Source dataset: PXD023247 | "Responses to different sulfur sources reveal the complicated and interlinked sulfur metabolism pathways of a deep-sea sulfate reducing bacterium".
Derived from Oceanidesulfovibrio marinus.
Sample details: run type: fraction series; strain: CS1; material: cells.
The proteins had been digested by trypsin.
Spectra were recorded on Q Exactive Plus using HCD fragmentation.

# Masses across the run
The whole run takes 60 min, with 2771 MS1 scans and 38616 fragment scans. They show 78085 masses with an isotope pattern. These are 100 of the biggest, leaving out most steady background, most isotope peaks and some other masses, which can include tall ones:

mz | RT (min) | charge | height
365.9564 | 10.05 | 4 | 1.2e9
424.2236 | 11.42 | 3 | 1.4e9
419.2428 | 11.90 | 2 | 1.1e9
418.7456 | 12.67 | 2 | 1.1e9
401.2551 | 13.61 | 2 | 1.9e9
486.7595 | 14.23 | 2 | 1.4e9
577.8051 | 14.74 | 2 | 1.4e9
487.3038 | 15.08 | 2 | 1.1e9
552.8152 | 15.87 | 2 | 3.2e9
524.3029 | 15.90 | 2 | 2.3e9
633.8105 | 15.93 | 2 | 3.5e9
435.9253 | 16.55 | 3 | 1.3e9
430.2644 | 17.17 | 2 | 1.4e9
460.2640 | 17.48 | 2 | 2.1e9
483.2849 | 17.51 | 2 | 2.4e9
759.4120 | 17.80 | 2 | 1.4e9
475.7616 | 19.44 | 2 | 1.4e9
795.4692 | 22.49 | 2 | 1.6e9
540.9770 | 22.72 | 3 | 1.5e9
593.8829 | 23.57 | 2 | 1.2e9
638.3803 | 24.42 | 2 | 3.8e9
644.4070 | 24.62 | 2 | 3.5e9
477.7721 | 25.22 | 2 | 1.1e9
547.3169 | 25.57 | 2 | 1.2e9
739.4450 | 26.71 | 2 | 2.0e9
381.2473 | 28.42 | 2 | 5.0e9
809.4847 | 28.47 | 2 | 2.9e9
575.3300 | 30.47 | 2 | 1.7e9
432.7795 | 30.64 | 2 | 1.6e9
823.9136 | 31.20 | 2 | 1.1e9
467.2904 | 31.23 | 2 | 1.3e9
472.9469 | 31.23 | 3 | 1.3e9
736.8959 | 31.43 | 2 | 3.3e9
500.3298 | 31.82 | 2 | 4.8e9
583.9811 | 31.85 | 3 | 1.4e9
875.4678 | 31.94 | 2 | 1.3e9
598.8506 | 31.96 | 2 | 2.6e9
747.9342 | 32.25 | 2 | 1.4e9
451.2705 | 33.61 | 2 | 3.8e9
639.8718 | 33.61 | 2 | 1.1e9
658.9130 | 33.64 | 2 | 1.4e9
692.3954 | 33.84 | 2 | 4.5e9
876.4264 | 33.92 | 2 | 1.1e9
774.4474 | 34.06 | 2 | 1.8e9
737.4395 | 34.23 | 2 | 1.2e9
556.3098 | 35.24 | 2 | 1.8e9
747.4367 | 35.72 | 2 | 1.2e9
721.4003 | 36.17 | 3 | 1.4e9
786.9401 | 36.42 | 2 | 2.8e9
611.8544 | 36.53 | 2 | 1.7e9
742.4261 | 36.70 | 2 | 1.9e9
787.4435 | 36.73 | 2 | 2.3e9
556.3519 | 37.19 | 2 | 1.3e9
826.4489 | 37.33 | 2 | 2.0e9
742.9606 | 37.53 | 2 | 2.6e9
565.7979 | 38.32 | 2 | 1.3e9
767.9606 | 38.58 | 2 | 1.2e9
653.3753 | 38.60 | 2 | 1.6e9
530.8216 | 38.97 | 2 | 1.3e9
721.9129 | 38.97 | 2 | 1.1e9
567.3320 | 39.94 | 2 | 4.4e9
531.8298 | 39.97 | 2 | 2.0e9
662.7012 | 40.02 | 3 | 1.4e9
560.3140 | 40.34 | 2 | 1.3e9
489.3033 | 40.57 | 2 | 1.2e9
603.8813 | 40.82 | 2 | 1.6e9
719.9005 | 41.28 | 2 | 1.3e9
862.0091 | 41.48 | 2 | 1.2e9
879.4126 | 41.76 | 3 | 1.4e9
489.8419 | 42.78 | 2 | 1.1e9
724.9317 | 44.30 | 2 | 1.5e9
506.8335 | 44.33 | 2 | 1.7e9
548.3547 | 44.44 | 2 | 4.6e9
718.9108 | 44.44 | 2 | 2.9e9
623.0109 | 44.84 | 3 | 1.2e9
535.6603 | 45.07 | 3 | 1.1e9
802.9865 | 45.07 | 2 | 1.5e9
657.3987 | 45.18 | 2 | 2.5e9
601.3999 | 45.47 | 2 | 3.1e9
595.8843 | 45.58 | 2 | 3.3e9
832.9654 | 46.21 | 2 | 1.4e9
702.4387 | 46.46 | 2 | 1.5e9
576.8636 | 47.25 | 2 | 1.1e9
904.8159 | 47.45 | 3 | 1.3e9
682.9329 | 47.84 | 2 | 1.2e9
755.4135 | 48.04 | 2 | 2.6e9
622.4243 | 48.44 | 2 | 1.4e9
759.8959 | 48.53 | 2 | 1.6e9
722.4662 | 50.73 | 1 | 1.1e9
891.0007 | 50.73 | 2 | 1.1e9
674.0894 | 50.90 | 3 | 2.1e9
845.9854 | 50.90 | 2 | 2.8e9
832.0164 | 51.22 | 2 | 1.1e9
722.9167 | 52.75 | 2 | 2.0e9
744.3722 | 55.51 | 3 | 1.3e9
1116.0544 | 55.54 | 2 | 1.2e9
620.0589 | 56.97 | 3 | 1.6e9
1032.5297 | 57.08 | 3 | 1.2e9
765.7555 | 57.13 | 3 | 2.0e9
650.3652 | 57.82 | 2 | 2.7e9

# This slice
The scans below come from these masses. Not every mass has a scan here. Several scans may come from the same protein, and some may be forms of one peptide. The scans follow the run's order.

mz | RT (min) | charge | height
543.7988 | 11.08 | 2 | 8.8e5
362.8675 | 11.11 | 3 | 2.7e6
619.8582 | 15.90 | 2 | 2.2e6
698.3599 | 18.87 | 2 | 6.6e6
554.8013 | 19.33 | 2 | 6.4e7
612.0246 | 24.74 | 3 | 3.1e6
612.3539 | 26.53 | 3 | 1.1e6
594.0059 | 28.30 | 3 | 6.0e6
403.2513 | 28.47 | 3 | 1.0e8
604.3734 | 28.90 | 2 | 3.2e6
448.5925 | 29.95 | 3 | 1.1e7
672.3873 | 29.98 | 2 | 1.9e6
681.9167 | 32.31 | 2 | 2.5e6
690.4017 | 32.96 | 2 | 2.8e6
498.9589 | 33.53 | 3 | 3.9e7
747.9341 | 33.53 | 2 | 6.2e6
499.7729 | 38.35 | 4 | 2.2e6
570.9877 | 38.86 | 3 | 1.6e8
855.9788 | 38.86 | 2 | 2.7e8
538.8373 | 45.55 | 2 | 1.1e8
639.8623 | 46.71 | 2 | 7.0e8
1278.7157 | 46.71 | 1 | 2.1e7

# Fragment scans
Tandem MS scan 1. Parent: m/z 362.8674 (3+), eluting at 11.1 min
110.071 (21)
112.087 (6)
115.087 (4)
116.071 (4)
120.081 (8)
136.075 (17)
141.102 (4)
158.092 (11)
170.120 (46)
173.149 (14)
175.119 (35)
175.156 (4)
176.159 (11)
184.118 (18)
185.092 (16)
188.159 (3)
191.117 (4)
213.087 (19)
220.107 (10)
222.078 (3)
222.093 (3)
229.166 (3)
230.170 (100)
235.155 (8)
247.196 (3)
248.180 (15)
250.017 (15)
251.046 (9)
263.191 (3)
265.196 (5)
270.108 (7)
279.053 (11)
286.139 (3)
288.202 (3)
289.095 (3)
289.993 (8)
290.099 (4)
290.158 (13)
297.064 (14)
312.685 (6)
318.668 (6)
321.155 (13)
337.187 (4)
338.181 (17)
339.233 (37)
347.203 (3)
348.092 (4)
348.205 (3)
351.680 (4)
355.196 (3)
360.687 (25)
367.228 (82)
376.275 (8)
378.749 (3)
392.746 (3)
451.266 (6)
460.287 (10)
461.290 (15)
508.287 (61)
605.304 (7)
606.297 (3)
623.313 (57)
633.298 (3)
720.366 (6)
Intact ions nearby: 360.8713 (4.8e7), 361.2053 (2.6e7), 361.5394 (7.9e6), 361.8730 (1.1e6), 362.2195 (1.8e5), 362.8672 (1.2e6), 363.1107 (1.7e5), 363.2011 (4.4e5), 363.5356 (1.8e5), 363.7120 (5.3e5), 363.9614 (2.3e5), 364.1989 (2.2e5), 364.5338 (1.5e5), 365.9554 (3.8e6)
ID: (tmt)-HPDGLYR
ID confidence: 0.99
Source protein: Glycosyltransferase (E8L03_01190, A0ABX6NAK2)
Identified fragments: 175.119 y1; 338.181 y2; 451.266 y3; 508.287 y4; 623.313 y5; 720.366 y6; 360.687 y6++; 367.228 b1; 184.118 b1++; 290.158 b3++; 318.668 b4++; 158.092 y1-NH3; 321.155 y2-NH3; 605.304 y5-H2O; 351.680 y6-H2O++; 339.233 a1; 185.092 int(PD-CO); 213.087 int(PD); 270.108 int(PDG); 286.139 int(DGL); 110.071 imm. H; 112.087 imm. R-NH3; 136.075 imm. Y; 230.170 cleaved tag

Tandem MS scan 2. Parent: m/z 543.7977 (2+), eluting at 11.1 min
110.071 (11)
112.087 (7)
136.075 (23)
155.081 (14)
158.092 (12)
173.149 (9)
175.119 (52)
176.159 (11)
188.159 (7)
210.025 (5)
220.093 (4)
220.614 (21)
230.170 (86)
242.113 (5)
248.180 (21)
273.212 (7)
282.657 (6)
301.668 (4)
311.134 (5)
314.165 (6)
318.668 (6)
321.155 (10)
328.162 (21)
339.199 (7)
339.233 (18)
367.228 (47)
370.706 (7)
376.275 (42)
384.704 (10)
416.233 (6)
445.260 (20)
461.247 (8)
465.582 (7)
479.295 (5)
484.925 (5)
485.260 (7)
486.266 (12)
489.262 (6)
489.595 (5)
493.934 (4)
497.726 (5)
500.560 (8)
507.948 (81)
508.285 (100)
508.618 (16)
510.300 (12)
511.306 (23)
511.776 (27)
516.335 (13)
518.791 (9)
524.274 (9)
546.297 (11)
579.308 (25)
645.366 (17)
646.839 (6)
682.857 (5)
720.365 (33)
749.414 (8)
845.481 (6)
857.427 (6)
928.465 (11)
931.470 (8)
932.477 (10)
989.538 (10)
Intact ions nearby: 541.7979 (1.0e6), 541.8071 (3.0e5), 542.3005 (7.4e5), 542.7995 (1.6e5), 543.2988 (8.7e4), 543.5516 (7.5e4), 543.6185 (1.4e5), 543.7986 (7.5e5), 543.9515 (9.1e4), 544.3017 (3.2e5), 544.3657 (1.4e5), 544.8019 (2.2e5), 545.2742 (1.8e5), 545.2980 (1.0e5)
The same neutral mass as scan 1, at another charge and at about the same time. The peaks in common include scan 1's b1, b4++, y1, y4 and y6.
ID: (tmt)-HPDGLYR
ID confidence: 0.95
Source protein: Glycosyltransferase (E8L03_01190, A0ABX6NAK2)
Identified fragments: 175.119 y1; 508.285 y4; 720.365 y6; 367.228 b1; 579.308 b3; 318.668 b4++; 749.414 b5; 158.092 y1-NH3; 321.155 y2-NH3; 339.233 a1; 110.071 imm. H; 112.087 imm. R-NH3; 136.075 imm. Y; 230.170 cleaved tag

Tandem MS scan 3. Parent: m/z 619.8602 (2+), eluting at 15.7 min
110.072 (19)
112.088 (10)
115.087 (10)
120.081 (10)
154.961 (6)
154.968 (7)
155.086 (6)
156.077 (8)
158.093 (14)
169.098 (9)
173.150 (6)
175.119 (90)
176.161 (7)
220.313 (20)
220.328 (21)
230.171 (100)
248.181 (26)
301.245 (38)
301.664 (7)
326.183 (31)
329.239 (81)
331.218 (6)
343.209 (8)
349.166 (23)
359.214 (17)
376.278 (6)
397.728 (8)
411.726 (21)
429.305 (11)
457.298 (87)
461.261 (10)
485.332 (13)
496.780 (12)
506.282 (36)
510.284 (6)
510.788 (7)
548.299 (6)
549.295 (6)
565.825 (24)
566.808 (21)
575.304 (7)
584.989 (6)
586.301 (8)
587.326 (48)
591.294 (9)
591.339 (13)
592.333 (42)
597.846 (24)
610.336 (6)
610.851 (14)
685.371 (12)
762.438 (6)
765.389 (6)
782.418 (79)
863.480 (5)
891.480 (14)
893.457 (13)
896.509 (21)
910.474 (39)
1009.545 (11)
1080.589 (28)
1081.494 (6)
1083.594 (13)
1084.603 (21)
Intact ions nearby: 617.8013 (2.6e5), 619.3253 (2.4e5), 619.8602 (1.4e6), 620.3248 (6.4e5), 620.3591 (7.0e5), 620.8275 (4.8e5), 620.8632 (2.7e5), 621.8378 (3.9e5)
ID: (tmt)-VQPPSGTPAR
ID confidence: 0.60
Next best: something unlisted [0.40]
Source protein: Glycosyltransferase (E8L03_01190, A0ABX6NAK2), if the peptide is right
Identified fragments: 175.119 y1; 343.209 y3; 685.371 y7; 782.418 y8; 910.474 y9; 329.239 b1; 457.298 b2; 896.509 b7; 158.093 y1-NH3; 326.183 y3-NH3; 765.389 y8-NH3; 893.457 y9-NH3; 301.245 a1; 429.305 a2; 610.851 parent-H2O++; 169.098 int(PA); 112.088 imm. R-NH3; 230.171 cleaved tag

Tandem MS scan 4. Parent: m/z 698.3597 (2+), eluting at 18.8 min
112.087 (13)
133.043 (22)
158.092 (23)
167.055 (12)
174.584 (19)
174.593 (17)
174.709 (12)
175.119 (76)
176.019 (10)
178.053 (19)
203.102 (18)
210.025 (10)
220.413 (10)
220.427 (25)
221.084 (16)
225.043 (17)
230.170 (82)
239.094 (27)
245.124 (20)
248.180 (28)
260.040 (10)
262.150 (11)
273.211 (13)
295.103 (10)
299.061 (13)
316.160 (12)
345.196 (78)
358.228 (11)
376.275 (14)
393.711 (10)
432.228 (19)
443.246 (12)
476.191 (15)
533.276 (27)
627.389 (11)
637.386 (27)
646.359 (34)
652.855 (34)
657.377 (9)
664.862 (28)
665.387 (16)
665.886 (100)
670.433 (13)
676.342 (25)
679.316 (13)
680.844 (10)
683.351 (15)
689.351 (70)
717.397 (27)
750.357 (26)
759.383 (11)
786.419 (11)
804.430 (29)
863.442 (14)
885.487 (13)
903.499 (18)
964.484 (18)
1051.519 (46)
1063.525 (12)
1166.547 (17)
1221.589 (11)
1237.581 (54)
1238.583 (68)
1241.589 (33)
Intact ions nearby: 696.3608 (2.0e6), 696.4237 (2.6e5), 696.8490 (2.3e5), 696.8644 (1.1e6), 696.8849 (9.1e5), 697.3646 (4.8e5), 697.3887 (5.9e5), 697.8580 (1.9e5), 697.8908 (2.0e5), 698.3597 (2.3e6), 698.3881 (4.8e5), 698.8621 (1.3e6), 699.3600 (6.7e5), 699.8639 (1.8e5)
ID: (tmt)-DSTIASVC(cam)ASR
ID confidence: 0.99
Source protein: Glycosyltransferase (E8L03_02995, A0ABX6NDX1)
Identified fragments: 175.119 y1; 262.150 y2; 679.316 y6; 750.357 y7; 863.442 y8; 964.484 y9; 1051.519 y10; 345.196 b1; 432.228 b2; 533.276 b3; 646.359 b4; 717.397 b5; 804.430 b6; 903.499 b7; 1063.525 b8; 1221.589 b10; 158.092 y1-NH3; 245.124 y2-NH3; 316.160 y3-NH3; 476.191 y4-NH3; 786.419 b6-H2O; 885.487 b7-H2O; 689.351 parent-H2O++; 112.087 imm. R-NH3; 133.043 imm. C(cam); 230.170 cleaved tag

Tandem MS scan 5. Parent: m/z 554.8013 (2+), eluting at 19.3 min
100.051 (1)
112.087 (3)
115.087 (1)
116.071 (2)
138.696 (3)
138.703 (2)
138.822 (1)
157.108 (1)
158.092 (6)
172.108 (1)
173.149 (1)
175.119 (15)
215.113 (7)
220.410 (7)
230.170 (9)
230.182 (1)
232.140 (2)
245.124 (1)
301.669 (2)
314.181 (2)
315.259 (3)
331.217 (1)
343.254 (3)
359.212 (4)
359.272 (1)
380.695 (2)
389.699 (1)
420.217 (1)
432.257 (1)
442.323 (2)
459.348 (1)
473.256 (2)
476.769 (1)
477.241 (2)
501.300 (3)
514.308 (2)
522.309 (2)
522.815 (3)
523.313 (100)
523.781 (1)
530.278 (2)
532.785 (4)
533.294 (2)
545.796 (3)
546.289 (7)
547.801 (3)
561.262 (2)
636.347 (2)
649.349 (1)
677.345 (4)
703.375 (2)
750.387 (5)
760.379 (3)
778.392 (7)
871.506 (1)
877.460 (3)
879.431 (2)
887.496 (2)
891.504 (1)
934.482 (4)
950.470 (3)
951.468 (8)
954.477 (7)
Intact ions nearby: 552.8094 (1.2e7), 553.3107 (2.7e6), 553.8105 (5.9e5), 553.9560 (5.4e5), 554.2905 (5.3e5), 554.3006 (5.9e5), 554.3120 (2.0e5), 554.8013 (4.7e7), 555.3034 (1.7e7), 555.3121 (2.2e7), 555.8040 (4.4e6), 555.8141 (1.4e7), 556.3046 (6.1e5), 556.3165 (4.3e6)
ID: (tmt)-ENGFTVGR
ID confidence: 0.99
Source protein: ACT domain-containing protein (DQK91_07130, A0A6P1ZK42)
Identified fragments: 175.119 y1; 232.140 y2; 432.257 y4; 636.347 y6; 750.387 y7; 359.212 b1; 473.256 b2; 530.278 b3; 677.345 b4; 778.392 b5; 877.460 b6; 934.482 b7; 157.108 y1-H2O; 158.092 y1-NH3; 215.113 y2-NH3; 314.181 y3-NH3; 760.379 b5-H2O; 331.217 a1; 649.349 a4; 545.796 parent-H2O++; 546.289 parent-NH3++; 112.087 imm. R-NH3; 230.170 cleaved tag

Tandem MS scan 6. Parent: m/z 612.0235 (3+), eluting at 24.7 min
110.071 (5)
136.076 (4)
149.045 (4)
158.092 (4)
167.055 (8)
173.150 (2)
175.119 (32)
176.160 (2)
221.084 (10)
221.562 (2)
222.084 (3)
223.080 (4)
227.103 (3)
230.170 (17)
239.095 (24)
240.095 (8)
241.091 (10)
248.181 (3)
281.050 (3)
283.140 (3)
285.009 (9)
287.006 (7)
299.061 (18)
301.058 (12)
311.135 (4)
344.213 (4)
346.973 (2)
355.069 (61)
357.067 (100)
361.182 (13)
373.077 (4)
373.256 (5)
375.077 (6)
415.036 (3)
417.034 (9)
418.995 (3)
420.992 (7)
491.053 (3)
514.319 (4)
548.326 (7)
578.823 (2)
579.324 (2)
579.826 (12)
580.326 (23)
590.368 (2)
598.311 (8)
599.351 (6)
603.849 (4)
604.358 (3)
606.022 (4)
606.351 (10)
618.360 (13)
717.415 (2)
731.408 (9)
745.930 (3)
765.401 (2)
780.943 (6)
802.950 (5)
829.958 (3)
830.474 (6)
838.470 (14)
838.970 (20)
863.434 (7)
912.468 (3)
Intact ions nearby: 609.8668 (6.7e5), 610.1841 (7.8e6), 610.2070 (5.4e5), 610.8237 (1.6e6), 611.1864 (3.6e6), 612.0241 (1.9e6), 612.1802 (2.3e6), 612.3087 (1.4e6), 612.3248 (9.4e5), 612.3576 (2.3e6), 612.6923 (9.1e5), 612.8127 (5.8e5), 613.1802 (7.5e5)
ID: (tmt)-NGLYNSK(tmt)PEVVR
ID confidence: 0.99
Source protein: protein-tyrosine-phosphatase (E8L03_20190, A0ABX6NKJ1)
Identified fragments: 175.119 y1; 373.256 y3; 599.351 y5; 717.415 y10++; 745.930 y11++; 344.213 b1; 514.319 b3; 618.360 b7++; 731.408 b9++; 780.943 b10++; 830.474 b11++; 158.092 y1-NH3; 606.022 parent-H2O+++; 606.351 parent-NH3+++; 136.076 imm. Y; 230.170 cleaved tag

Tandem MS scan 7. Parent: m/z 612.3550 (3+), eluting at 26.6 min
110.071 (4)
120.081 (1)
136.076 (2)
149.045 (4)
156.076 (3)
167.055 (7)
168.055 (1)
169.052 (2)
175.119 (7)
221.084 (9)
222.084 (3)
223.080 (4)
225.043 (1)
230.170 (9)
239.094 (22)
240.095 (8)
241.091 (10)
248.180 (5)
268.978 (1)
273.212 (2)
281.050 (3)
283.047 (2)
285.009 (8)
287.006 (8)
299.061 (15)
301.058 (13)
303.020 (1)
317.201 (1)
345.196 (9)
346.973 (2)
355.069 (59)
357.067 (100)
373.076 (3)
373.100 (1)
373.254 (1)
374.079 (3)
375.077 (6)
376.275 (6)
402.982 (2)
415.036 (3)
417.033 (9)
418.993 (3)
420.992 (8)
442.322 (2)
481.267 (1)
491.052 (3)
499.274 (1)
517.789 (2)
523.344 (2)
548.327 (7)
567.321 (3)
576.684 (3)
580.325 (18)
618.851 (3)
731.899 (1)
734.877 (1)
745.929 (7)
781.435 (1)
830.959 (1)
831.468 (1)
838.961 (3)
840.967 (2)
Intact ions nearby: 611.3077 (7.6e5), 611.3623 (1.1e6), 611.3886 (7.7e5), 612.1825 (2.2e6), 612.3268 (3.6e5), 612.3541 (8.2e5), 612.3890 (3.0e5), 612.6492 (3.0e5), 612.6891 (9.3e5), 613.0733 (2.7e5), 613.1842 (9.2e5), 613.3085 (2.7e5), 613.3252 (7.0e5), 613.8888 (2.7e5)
ID: no confident match

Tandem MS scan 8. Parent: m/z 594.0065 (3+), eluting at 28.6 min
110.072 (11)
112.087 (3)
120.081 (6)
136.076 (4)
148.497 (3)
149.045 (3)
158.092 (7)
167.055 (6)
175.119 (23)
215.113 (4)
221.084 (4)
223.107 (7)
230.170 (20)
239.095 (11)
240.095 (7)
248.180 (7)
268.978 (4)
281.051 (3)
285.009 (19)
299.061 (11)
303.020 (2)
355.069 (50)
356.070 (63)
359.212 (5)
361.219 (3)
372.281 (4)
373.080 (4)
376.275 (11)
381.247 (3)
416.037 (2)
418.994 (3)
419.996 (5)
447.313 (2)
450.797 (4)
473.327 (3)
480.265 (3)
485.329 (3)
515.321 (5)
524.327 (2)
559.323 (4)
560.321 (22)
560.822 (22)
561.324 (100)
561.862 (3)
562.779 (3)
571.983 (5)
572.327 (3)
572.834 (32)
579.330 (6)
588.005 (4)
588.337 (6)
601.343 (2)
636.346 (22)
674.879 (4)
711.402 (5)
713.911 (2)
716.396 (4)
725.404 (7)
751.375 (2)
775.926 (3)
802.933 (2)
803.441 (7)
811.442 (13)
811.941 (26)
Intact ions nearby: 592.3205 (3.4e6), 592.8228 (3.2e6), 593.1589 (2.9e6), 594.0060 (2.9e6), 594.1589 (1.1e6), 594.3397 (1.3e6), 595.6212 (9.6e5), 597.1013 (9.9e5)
Compared with scan 5, this peptide measures about 671.41 Da heavier. Shared peaks include that scan's b1, y1 and y6.
ID: (tmt)-EALK(tmt)EN(deam)GFTVGR
ID confidence: 0.99
Source protein: ACT domain-containing protein (DQK91_07130, A0A6P1ZK42)
Identified fragments: 175.119 y1; 579.330 y5; 636.346 y6; 751.375 y7; 711.402 y11++; 359.212 b1; 450.797 b4++; 515.321 b5++; 572.834 b6++; 601.343 b7++; 674.879 b8++; 725.404 b9++; 803.441 b11++; 158.092 y1-NH3; 215.113 y2-NH3; 716.396 b9-H2O++; 588.005 parent-H2O+++; 588.337 parent-NH3+++; 112.087 imm. R-NH3; 120.081 imm. F; 230.170 cleaved tag

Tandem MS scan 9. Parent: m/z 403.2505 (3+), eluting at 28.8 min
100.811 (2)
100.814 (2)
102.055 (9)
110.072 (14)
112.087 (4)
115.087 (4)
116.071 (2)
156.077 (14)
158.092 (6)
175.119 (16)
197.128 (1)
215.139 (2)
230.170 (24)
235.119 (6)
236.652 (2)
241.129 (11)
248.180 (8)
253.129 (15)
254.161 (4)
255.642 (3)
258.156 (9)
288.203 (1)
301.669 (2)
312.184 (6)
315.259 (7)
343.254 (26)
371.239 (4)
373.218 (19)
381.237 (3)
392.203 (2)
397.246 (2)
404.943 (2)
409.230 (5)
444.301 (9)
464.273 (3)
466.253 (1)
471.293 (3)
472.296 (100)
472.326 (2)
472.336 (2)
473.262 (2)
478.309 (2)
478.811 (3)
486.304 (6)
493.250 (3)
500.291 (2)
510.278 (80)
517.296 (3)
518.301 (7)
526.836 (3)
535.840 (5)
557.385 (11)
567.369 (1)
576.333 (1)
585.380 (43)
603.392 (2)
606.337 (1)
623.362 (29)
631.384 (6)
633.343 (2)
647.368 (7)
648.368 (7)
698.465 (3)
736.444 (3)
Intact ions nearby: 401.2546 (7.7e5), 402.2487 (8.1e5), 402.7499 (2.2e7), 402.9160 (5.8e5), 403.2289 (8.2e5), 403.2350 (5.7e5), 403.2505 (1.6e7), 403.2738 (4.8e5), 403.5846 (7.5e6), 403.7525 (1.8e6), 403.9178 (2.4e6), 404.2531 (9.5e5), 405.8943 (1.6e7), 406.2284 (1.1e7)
ID: (tmt)-IEIITRPH
ID confidence: 0.99
Source protein: P-II family nitrogen regulator (DQK91_05085, A0A6P1ZKB1)
Identified fragments: 156.077 y1; 253.129 y2; 409.230 y3; 510.278 y4; 255.642 y4++; 623.362 y5; 312.184 y5++; 736.444 y6; 343.254 b1; 472.296 b2; 585.380 b3; 698.465 b4; 478.309 b6++; 526.836 b7++; 235.119 y2-H2O; 392.203 y3-NH3; 493.250 y4-NH3; 606.337 y5-NH3; 567.369 b3-H2O; 315.259 a1; 444.301 a2; 557.385 a3; 397.246 parent-H2O+++; 197.128 int(IT-H2O); 215.139 int(IT); 254.161 int(RP); 258.156 int(TR); 371.239 int(ITR); 102.055 imm. E; 110.072 imm. H; 112.087 imm. R-NH3; 230.170 cleaved tag; 478.811 b6++ 13C

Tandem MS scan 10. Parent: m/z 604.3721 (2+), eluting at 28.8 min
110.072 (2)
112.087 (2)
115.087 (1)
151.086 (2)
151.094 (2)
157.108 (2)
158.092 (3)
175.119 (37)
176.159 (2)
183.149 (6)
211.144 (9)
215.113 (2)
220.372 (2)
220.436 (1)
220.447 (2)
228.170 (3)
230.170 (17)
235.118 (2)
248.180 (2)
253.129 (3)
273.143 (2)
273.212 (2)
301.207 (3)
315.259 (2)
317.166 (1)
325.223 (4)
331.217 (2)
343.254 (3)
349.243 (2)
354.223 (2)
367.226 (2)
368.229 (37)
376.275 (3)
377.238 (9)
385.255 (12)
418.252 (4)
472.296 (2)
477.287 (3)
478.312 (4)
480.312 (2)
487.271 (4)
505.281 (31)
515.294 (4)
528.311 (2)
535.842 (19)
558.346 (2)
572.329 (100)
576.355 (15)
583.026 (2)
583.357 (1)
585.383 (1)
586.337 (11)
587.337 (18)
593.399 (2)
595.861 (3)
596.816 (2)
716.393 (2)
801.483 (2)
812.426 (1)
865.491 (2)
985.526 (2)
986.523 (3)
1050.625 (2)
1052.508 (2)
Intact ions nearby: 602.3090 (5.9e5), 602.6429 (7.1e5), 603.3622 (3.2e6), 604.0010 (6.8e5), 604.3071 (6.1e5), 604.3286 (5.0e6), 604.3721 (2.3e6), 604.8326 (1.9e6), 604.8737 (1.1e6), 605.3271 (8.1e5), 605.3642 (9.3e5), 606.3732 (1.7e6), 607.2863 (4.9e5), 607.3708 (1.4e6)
The same neutral mass and time as scan 9, whose b2, b3, b6++ and y2 are here too. So this is probably the same peptide, although on its own this scan gives no match.
ID: unidentified

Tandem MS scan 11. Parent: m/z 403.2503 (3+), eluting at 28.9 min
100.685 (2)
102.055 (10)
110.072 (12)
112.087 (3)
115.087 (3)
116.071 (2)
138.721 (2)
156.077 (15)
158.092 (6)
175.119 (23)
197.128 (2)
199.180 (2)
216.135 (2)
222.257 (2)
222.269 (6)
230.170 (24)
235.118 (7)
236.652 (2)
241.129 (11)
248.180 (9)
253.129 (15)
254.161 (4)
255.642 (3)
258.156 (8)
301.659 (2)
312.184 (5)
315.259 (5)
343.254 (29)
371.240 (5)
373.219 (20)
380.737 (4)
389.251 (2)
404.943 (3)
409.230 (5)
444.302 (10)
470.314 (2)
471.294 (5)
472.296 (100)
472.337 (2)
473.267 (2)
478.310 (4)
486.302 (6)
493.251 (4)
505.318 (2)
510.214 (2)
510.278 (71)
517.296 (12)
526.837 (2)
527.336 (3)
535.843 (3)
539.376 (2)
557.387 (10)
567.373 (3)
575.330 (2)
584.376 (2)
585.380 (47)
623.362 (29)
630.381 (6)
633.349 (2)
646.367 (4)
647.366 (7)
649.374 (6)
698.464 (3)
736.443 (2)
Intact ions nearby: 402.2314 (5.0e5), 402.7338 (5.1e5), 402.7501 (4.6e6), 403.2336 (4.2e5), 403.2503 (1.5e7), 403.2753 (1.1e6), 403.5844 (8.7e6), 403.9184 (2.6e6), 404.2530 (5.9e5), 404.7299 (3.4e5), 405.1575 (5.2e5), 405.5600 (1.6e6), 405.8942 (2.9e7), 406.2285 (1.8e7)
Same precursor as scan 9 and at about the same time. The peaks in common include that scan's y1, y2, y3, y4, y4++, y5, y5++ and y6.
ID: (tmt)-IEIITRPH
ID confidence: 0.99
Source protein: P-II family nitrogen regulator (DQK91_05085, A0A6P1ZKB1)
Identified fragments: 156.077 y1; 253.129 y2; 409.230 y3; 510.278 y4; 255.642 y4++; 623.362 y5; 312.184 y5++; 736.443 y6; 343.254 b1; 472.296 b2; 585.380 b3; 698.464 b4; 478.310 b6++; 526.837 b7++; 235.118 y2-H2O; 493.251 y4-NH3; 567.373 b3-H2O; 315.259 a1; 444.302 a2; 557.387 a3; 254.161 int(RP); 258.156 int(TR); 371.240 int(ITR); 102.055 imm. E; 110.072 imm. H; 112.087 imm. R-NH3; 230.170 cleaved tag

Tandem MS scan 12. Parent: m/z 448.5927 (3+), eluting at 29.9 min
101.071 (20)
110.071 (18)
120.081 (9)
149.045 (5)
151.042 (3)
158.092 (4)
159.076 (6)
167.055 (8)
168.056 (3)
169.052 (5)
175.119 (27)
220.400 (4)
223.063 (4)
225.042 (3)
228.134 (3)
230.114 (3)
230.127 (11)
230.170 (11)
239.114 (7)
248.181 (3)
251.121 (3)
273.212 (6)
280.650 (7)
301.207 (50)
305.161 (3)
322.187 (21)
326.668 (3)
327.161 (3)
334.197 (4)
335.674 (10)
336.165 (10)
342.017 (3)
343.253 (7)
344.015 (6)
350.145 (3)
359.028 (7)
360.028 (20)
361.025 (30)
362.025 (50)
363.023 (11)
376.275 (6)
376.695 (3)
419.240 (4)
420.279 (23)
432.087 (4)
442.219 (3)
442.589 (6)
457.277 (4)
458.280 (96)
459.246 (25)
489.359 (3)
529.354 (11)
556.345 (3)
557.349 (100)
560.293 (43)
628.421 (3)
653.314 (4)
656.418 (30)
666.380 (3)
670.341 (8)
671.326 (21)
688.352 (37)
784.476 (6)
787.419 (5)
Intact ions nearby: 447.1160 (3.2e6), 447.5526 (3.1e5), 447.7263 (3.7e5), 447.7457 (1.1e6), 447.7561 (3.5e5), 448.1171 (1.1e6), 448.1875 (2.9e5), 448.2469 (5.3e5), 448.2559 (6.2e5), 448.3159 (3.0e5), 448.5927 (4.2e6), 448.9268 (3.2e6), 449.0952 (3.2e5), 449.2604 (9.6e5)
ID: (tmt)-IDVVQTHFR
ID confidence: 0.99
Source protein: Glycosyltransferase (E8L03_02995, A0ABX6NDX1)
Identified fragments: 175.119 y1; 322.187 y2; 459.246 y3; 230.127 y3++; 560.293 y4; 280.650 y4++; 688.352 y5; 787.419 y6; 343.253 b1; 458.280 b2; 557.349 b3; 656.418 b4; 784.476 b5; 158.092 y1-NH3; 305.161 y2-NH3; 442.219 y3-NH3; 670.341 y5-H2O; 671.326 y5-NH3; 335.674 y5-H2O++; 336.165 y5-NH3++; 529.354 a3; 628.421 a4; 442.589 parent-H2O+++; 228.134 int(VQ); 230.114 int(QT); 239.114 int(TH); 101.071 imm. Q; 110.071 imm. H; 120.081 imm. F; 230.170 cleaved tag

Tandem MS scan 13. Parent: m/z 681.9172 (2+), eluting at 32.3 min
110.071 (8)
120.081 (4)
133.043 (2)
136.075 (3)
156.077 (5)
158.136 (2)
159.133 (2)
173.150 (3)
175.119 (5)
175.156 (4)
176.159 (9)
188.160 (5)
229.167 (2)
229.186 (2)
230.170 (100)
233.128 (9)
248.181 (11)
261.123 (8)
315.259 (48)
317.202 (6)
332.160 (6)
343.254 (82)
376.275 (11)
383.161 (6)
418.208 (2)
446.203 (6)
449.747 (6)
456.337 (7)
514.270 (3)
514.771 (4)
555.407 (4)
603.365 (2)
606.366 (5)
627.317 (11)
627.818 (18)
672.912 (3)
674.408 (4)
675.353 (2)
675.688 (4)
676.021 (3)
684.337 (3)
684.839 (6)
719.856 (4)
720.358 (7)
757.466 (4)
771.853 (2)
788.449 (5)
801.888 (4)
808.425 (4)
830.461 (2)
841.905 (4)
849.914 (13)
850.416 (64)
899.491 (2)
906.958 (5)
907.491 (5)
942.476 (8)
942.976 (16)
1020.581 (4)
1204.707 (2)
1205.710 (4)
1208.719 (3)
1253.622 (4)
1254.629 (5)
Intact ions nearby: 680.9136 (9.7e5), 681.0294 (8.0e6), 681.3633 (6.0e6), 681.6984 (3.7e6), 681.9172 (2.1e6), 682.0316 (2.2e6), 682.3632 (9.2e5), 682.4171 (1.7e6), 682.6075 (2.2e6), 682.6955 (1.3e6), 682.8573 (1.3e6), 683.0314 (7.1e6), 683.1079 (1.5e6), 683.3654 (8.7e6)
ID: (tmt)-LIVSDTQ(deam)K(tmt)
ID confidence: 0.95
Source protein: ACT domain-containing protein (DQK91_07130, A0A6P1ZK42)
Identified fragments: 376.275 y1; 606.366 y3; 808.425 y5; 907.491 y6; 1020.581 y7; 343.254 b1; 456.337 b2; 555.407 b3; 757.466 b5; 315.259 a1; 672.912 parent-H2O++; 230.170 cleaved tag

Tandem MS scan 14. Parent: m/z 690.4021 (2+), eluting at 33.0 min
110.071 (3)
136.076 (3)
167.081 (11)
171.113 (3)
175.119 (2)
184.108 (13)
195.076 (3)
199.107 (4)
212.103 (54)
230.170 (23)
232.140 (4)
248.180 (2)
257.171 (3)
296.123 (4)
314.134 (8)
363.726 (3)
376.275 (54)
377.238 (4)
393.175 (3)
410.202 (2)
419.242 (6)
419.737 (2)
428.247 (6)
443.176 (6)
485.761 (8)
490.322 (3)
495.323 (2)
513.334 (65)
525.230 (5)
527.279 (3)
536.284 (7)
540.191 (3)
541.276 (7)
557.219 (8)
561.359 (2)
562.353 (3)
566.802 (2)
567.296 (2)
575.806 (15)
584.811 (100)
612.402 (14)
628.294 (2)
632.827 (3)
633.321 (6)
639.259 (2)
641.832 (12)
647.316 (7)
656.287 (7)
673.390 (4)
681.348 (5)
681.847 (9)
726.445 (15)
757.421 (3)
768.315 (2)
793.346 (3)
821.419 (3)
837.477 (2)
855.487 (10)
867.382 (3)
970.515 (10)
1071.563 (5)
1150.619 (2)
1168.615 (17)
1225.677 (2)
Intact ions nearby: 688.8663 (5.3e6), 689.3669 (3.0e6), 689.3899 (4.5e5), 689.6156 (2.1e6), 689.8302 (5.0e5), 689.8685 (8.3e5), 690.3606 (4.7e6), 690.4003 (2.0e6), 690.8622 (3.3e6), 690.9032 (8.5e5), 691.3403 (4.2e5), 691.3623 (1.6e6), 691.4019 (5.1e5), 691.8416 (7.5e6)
ID: no reliable match

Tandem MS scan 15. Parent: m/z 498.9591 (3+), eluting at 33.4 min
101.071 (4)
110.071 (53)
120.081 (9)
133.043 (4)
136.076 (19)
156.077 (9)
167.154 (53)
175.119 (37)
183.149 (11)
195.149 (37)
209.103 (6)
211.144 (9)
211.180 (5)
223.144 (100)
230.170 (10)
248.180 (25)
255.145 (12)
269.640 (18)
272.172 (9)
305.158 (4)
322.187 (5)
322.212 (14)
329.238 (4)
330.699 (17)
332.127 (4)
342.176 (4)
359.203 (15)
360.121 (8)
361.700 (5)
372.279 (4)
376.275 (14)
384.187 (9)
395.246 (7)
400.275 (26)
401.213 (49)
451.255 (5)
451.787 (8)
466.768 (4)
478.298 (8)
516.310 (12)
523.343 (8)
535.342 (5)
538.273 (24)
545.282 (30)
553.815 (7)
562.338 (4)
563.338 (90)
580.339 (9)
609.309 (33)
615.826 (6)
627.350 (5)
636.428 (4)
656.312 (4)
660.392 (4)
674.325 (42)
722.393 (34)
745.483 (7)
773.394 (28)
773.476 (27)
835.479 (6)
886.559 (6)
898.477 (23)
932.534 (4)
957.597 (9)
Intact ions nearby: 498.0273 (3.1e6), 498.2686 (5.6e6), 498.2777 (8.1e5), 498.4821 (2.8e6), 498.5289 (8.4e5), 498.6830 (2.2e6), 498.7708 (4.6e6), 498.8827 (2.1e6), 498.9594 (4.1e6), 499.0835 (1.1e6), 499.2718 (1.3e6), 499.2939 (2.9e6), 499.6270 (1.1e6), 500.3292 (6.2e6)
ID: (tmt)-GIYPILAHPER
ID confidence: 0.99
Source protein: protein-tyrosine-phosphatase (E8L03_20190, A0ABX6NKJ1)
Identified fragments: 175.119 y1; 401.213 y3; 538.273 y4; 269.640 y4++; 609.309 y5; 305.158 y5++; 722.393 y6; 361.700 y6++; 835.479 y7; 932.534 y8; 466.768 y8++; 400.275 b2; 563.338 b3; 660.392 b4; 773.476 b5; 886.559 b6; 957.597 b7; 384.187 y3-NH3; 372.279 a2; 535.342 a3; 745.483 a5; 183.149 int(PI-CO); 209.103 int(AH); 211.144 int(PI); 322.187 int(LAH); 110.071 imm. H; 136.076 imm. Y; 230.170 cleaved tag

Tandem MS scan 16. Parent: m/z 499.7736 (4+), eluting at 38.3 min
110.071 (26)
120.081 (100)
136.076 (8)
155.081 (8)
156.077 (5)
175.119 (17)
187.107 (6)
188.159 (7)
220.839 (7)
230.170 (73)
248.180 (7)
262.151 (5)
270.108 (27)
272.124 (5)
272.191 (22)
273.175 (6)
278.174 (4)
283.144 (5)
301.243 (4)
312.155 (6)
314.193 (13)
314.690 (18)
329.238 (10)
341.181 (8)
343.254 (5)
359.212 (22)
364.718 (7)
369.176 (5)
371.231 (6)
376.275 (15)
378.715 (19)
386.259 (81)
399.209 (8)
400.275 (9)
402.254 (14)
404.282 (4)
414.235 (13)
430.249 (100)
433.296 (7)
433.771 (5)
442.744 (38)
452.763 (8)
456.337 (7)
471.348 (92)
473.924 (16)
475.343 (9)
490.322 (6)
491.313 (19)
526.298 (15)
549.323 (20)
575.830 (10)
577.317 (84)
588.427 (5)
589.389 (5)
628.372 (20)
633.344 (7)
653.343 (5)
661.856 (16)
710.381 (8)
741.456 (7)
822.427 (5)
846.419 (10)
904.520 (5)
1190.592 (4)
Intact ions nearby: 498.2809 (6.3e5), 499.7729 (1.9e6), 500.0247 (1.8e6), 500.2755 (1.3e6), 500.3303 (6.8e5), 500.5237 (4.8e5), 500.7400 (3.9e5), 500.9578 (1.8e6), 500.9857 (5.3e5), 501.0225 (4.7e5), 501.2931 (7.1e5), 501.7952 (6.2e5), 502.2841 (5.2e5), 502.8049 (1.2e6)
ID: none found

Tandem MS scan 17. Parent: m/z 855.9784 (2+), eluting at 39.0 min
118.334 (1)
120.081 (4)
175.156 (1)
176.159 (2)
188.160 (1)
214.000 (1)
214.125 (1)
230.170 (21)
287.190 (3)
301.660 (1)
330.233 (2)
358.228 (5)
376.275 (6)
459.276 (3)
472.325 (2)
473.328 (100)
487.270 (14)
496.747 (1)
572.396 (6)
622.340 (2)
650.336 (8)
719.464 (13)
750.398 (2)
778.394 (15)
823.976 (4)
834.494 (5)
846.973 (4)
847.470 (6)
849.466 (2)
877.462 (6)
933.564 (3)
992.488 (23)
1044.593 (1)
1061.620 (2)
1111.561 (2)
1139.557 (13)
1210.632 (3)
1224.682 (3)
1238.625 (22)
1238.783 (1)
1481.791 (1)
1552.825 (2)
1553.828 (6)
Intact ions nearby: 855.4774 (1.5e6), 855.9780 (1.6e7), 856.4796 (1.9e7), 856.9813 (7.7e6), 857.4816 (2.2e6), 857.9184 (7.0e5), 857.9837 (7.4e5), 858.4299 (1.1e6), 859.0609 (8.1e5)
ID: (tmt)-GAEYQVDFVPK(tmt)
ID confidence: 0.99
Source protein: P-II family nitrogen regulator (DQK91_05085, A0A6P1ZKB1)
Identified fragments: 376.275 y1; 473.328 y2; 572.396 y3; 719.464 y4; 834.494 y5; 933.564 y6; 1061.620 y7; 1224.682 y8; 287.190 b1; 358.228 b2; 487.270 b3; 650.336 b4; 778.394 b5; 877.462 b6; 992.488 b7; 1139.557 b8; 1238.625 b9; 1044.593 y7-NH3; 330.233 a2; 459.276 a3; 622.340 a4; 750.398 a5; 849.466 a6; 1111.561 a8; 1210.632 a9; 846.973 parent-H2O++; 847.470 parent-NH3++; 120.081 imm. F; 230.170 cleaved tag

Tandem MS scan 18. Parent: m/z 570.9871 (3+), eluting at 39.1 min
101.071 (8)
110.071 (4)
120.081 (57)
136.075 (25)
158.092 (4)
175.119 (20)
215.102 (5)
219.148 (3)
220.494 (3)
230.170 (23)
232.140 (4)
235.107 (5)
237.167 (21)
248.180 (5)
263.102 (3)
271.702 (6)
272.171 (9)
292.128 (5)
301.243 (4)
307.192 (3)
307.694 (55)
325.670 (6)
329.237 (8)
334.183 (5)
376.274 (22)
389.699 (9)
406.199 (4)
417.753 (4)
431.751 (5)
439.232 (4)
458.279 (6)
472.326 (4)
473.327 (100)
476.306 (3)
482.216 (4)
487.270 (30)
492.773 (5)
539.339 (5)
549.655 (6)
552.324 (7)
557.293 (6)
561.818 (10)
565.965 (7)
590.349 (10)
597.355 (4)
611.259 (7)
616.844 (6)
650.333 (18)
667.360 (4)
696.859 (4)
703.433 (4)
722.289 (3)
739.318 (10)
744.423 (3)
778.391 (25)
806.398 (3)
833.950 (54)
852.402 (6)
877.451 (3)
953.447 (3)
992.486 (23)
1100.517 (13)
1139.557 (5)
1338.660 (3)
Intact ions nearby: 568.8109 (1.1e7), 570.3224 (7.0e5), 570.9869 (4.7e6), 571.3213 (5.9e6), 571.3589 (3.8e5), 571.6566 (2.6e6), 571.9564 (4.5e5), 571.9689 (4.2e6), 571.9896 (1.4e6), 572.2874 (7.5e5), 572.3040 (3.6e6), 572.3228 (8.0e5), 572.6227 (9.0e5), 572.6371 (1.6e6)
Same neutral mass as scan 17, at another charge and at about the same time. Recurring here: that scan's b3, b4, b5, b7, b8, y1 and y2.
ID: (tmt)-GAEYQVDFVPK(tmt)
ID confidence: 0.99
Source protein: P-II family nitrogen regulator (DQK91_05085, A0A6P1ZKB1)
Identified fragments: 376.274 y1; 473.327 y2; 237.167 y2++; 417.753 y5++; 487.270 b3; 650.333 b4; 778.391 b5; 992.486 b7; 1139.557 b8; 458.279 y6-H2O++; 215.102 int(VD); 235.107 int(DF-CO); 263.102 int(DF); 292.128 int(YQ); 101.071 imm. Q; 120.081 imm. F; 136.075 imm. Y; 230.170 cleaved tag
Likely also present: (tmt)-RLDFTLQEC(cam)FR [z=3] - 175.119 y1; 482.216 y3; 611.259 y4; 739.318 y5; 852.402 y6; 953.447 y7; 1100.517 y8

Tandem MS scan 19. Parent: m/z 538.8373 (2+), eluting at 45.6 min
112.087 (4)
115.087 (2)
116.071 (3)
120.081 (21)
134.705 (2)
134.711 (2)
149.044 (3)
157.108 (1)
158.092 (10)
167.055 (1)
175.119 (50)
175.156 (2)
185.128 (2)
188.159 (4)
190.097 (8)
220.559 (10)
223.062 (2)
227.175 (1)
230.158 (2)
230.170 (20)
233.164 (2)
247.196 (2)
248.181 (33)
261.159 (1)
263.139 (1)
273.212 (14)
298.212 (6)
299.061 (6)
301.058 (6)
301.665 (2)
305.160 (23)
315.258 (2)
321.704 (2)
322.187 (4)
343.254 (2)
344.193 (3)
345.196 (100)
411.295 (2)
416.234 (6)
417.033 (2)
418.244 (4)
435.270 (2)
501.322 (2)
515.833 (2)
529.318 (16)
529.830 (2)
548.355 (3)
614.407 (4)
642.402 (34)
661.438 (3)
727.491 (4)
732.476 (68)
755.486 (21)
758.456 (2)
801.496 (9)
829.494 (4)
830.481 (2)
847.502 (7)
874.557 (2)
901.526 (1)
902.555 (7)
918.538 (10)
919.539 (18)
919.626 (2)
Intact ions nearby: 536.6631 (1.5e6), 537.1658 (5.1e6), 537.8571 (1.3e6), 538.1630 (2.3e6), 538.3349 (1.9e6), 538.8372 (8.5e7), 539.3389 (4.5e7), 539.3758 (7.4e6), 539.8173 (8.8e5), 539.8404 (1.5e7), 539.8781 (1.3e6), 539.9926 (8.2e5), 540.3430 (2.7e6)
ID: (tmt)-N(deam)AILIFR
ID confidence: 0.99
Source protein: ACT domain-containing protein (DQK91_07130, A0A6P1ZK42)
Identified fragments: 175.119 y1; 322.187 y2; 435.270 y3; 548.355 y4; 661.438 y5; 732.476 y6; 345.196 b1; 416.234 b2; 529.318 b3; 642.402 b4; 755.486 b5; 902.555 b6; 157.108 y1-H2O; 158.092 y1-NH3; 305.160 y2-NH3; 418.244 y3-NH3; 501.322 a3; 614.407 a4; 727.491 a5; 874.557 a6; 529.830 parent-H2O++; 185.128 int(AI); 227.175 int(IL); 233.164 int(IF-CO); 261.159 int(IF); 298.212 int(AIL); 411.295 int(AILI); 112.087 imm. R-NH3; 120.081 imm. F; 230.170 cleaved tag

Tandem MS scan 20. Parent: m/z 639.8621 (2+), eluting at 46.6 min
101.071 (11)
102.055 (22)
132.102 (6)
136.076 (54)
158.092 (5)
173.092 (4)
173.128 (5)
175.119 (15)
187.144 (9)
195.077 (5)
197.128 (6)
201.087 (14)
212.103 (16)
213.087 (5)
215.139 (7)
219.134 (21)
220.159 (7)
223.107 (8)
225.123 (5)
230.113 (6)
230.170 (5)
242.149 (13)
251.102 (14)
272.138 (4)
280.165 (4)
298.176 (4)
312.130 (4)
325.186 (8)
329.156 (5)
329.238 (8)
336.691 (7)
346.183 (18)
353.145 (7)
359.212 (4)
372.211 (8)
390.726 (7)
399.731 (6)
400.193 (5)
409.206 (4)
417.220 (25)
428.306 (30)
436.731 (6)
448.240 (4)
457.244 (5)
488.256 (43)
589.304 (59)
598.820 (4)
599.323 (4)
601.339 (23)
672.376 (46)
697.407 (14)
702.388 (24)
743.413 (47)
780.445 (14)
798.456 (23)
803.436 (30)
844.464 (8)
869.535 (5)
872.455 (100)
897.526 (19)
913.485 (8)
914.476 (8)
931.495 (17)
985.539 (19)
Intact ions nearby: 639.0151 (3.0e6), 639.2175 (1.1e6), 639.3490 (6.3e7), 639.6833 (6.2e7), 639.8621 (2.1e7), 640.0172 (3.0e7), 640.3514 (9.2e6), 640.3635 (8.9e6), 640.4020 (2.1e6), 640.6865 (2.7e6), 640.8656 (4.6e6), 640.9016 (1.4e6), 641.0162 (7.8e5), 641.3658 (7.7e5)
ID: (tmt)-VVPGDTVYSL
ID confidence: 0.99
Source protein: ACT domain-containing protein (DQK91_07130, A0A6P1ZK42)
Identified fragments: 132.102 y1; 219.134 y2; 329.238 b1; 428.306 b2; 697.407 b5; 798.456 b6; 897.526 b7; 780.445 b6-H2O; 136.076 imm. Y; 230.170 cleaved tag
Likely also present: (tmt)-EEIAAEIQTLTAAGNR [z=3] - 175.119 y1; 346.183 y3; 417.220 y4; 488.256 b2; 589.304 y6; 601.339 b3; 672.376 b4; 702.388 y7; 743.413 b5; 803.436 y8; 872.455 b6; 931.495 y9; 985.539 b7

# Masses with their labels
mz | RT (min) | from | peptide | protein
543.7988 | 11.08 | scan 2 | (tmt)-HPDGLYR | Glycosyltransferase (A0ABX6NAK2)
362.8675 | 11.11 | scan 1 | (tmt)-HPDGLYR | Glycosyltransferase (A0ABX6NAK2)
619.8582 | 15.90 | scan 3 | (tmt)-VQPPSGTPAR (uncertain) | Glycosyltransferase (A0ABX6NAK2), if the peptide is right
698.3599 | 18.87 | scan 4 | (tmt)-DSTIASVC(cam)ASR | Glycosyltransferase (A0ABX6NDX1)
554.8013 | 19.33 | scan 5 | (tmt)-ENGFTVGR | ACT domain-containing protein (A0A6P1ZK42)
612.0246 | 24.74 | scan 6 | (tmt)-NGLYNSK(tmt)PEVVR | protein-tyrosine-phosphatase (A0ABX6NKJ1)
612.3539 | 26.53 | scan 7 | no label | -
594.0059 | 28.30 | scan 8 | (tmt)-EALK(tmt)EN(deam)GFTVGR | ACT domain-containing protein (A0A6P1ZK42)
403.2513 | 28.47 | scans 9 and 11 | (tmt)-IEIITRPH | P-II family nitrogen regulator (A0A6P1ZKB1)
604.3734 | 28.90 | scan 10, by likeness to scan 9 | (tmt)-IEIITRPH | P-II family nitrogen regulator (A0A6P1ZKB1)
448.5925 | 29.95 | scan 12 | (tmt)-IDVVQTHFR | Glycosyltransferase (A0ABX6NDX1)
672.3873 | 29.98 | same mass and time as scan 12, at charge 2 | (tmt)-IDVVQTHFR | Glycosyltransferase (A0ABX6NDX1)
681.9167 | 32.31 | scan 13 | (tmt)-LIVSDTQ(deam)K(tmt) | ACT domain-containing protein (A0A6P1ZK42)
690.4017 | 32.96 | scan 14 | no label | -
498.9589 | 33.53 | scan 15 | (tmt)-GIYPILAHPER | protein-tyrosine-phosphatase (A0ABX6NKJ1)
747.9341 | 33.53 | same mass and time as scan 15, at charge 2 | (tmt)-GIYPILAHPER | protein-tyrosine-phosphatase (A0ABX6NKJ1)
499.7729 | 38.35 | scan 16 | no label | -
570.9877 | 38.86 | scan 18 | (tmt)-GAEYQVDFVPK(tmt) | P-II family nitrogen regulator (A0A6P1ZKB1)
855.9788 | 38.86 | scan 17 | (tmt)-GAEYQVDFVPK(tmt) | P-II family nitrogen regulator (A0A6P1ZKB1)
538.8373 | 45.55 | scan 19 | (tmt)-N(deam)AILIFR | ACT domain-containing protein (A0A6P1ZK42)
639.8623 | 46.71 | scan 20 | (tmt)-VVPGDTVYSL | ACT domain-containing protein (A0A6P1ZK42)
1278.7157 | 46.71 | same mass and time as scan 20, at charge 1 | (tmt)-VVPGDTVYSL | ACT domain-containing protein (A0A6P1ZK42)

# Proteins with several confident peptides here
- Scans 4 and 12: 2 peptides of Glycosyltransferase (E8L03_02995, A0ABX6NDX1). These scans cover residues 136-155 of its 425 residues.
- Scans 5, 8, 13, 19 and 20: 5 peptides of ACT domain-containing protein (DQK91_07130, A0A6P1ZK42). These scans cover residues 47-54, 57-68, 110-116 and 134-143 of its 143 residues.
- Scans 6 and 15: 2 peptides of protein-tyrosine-phosphatase (E8L03_20190, A0ABX6NKJ1). These scans cover residues 21-32 and 105-115 of its 237 residues.
- Scans 9, 11, 17 and 18: 2 peptides of P-II family nitrogen regulator (DQK91_05085, A0A6P1ZKB1). These scans cover residues 4-11 and 48-58 of its 112 residues.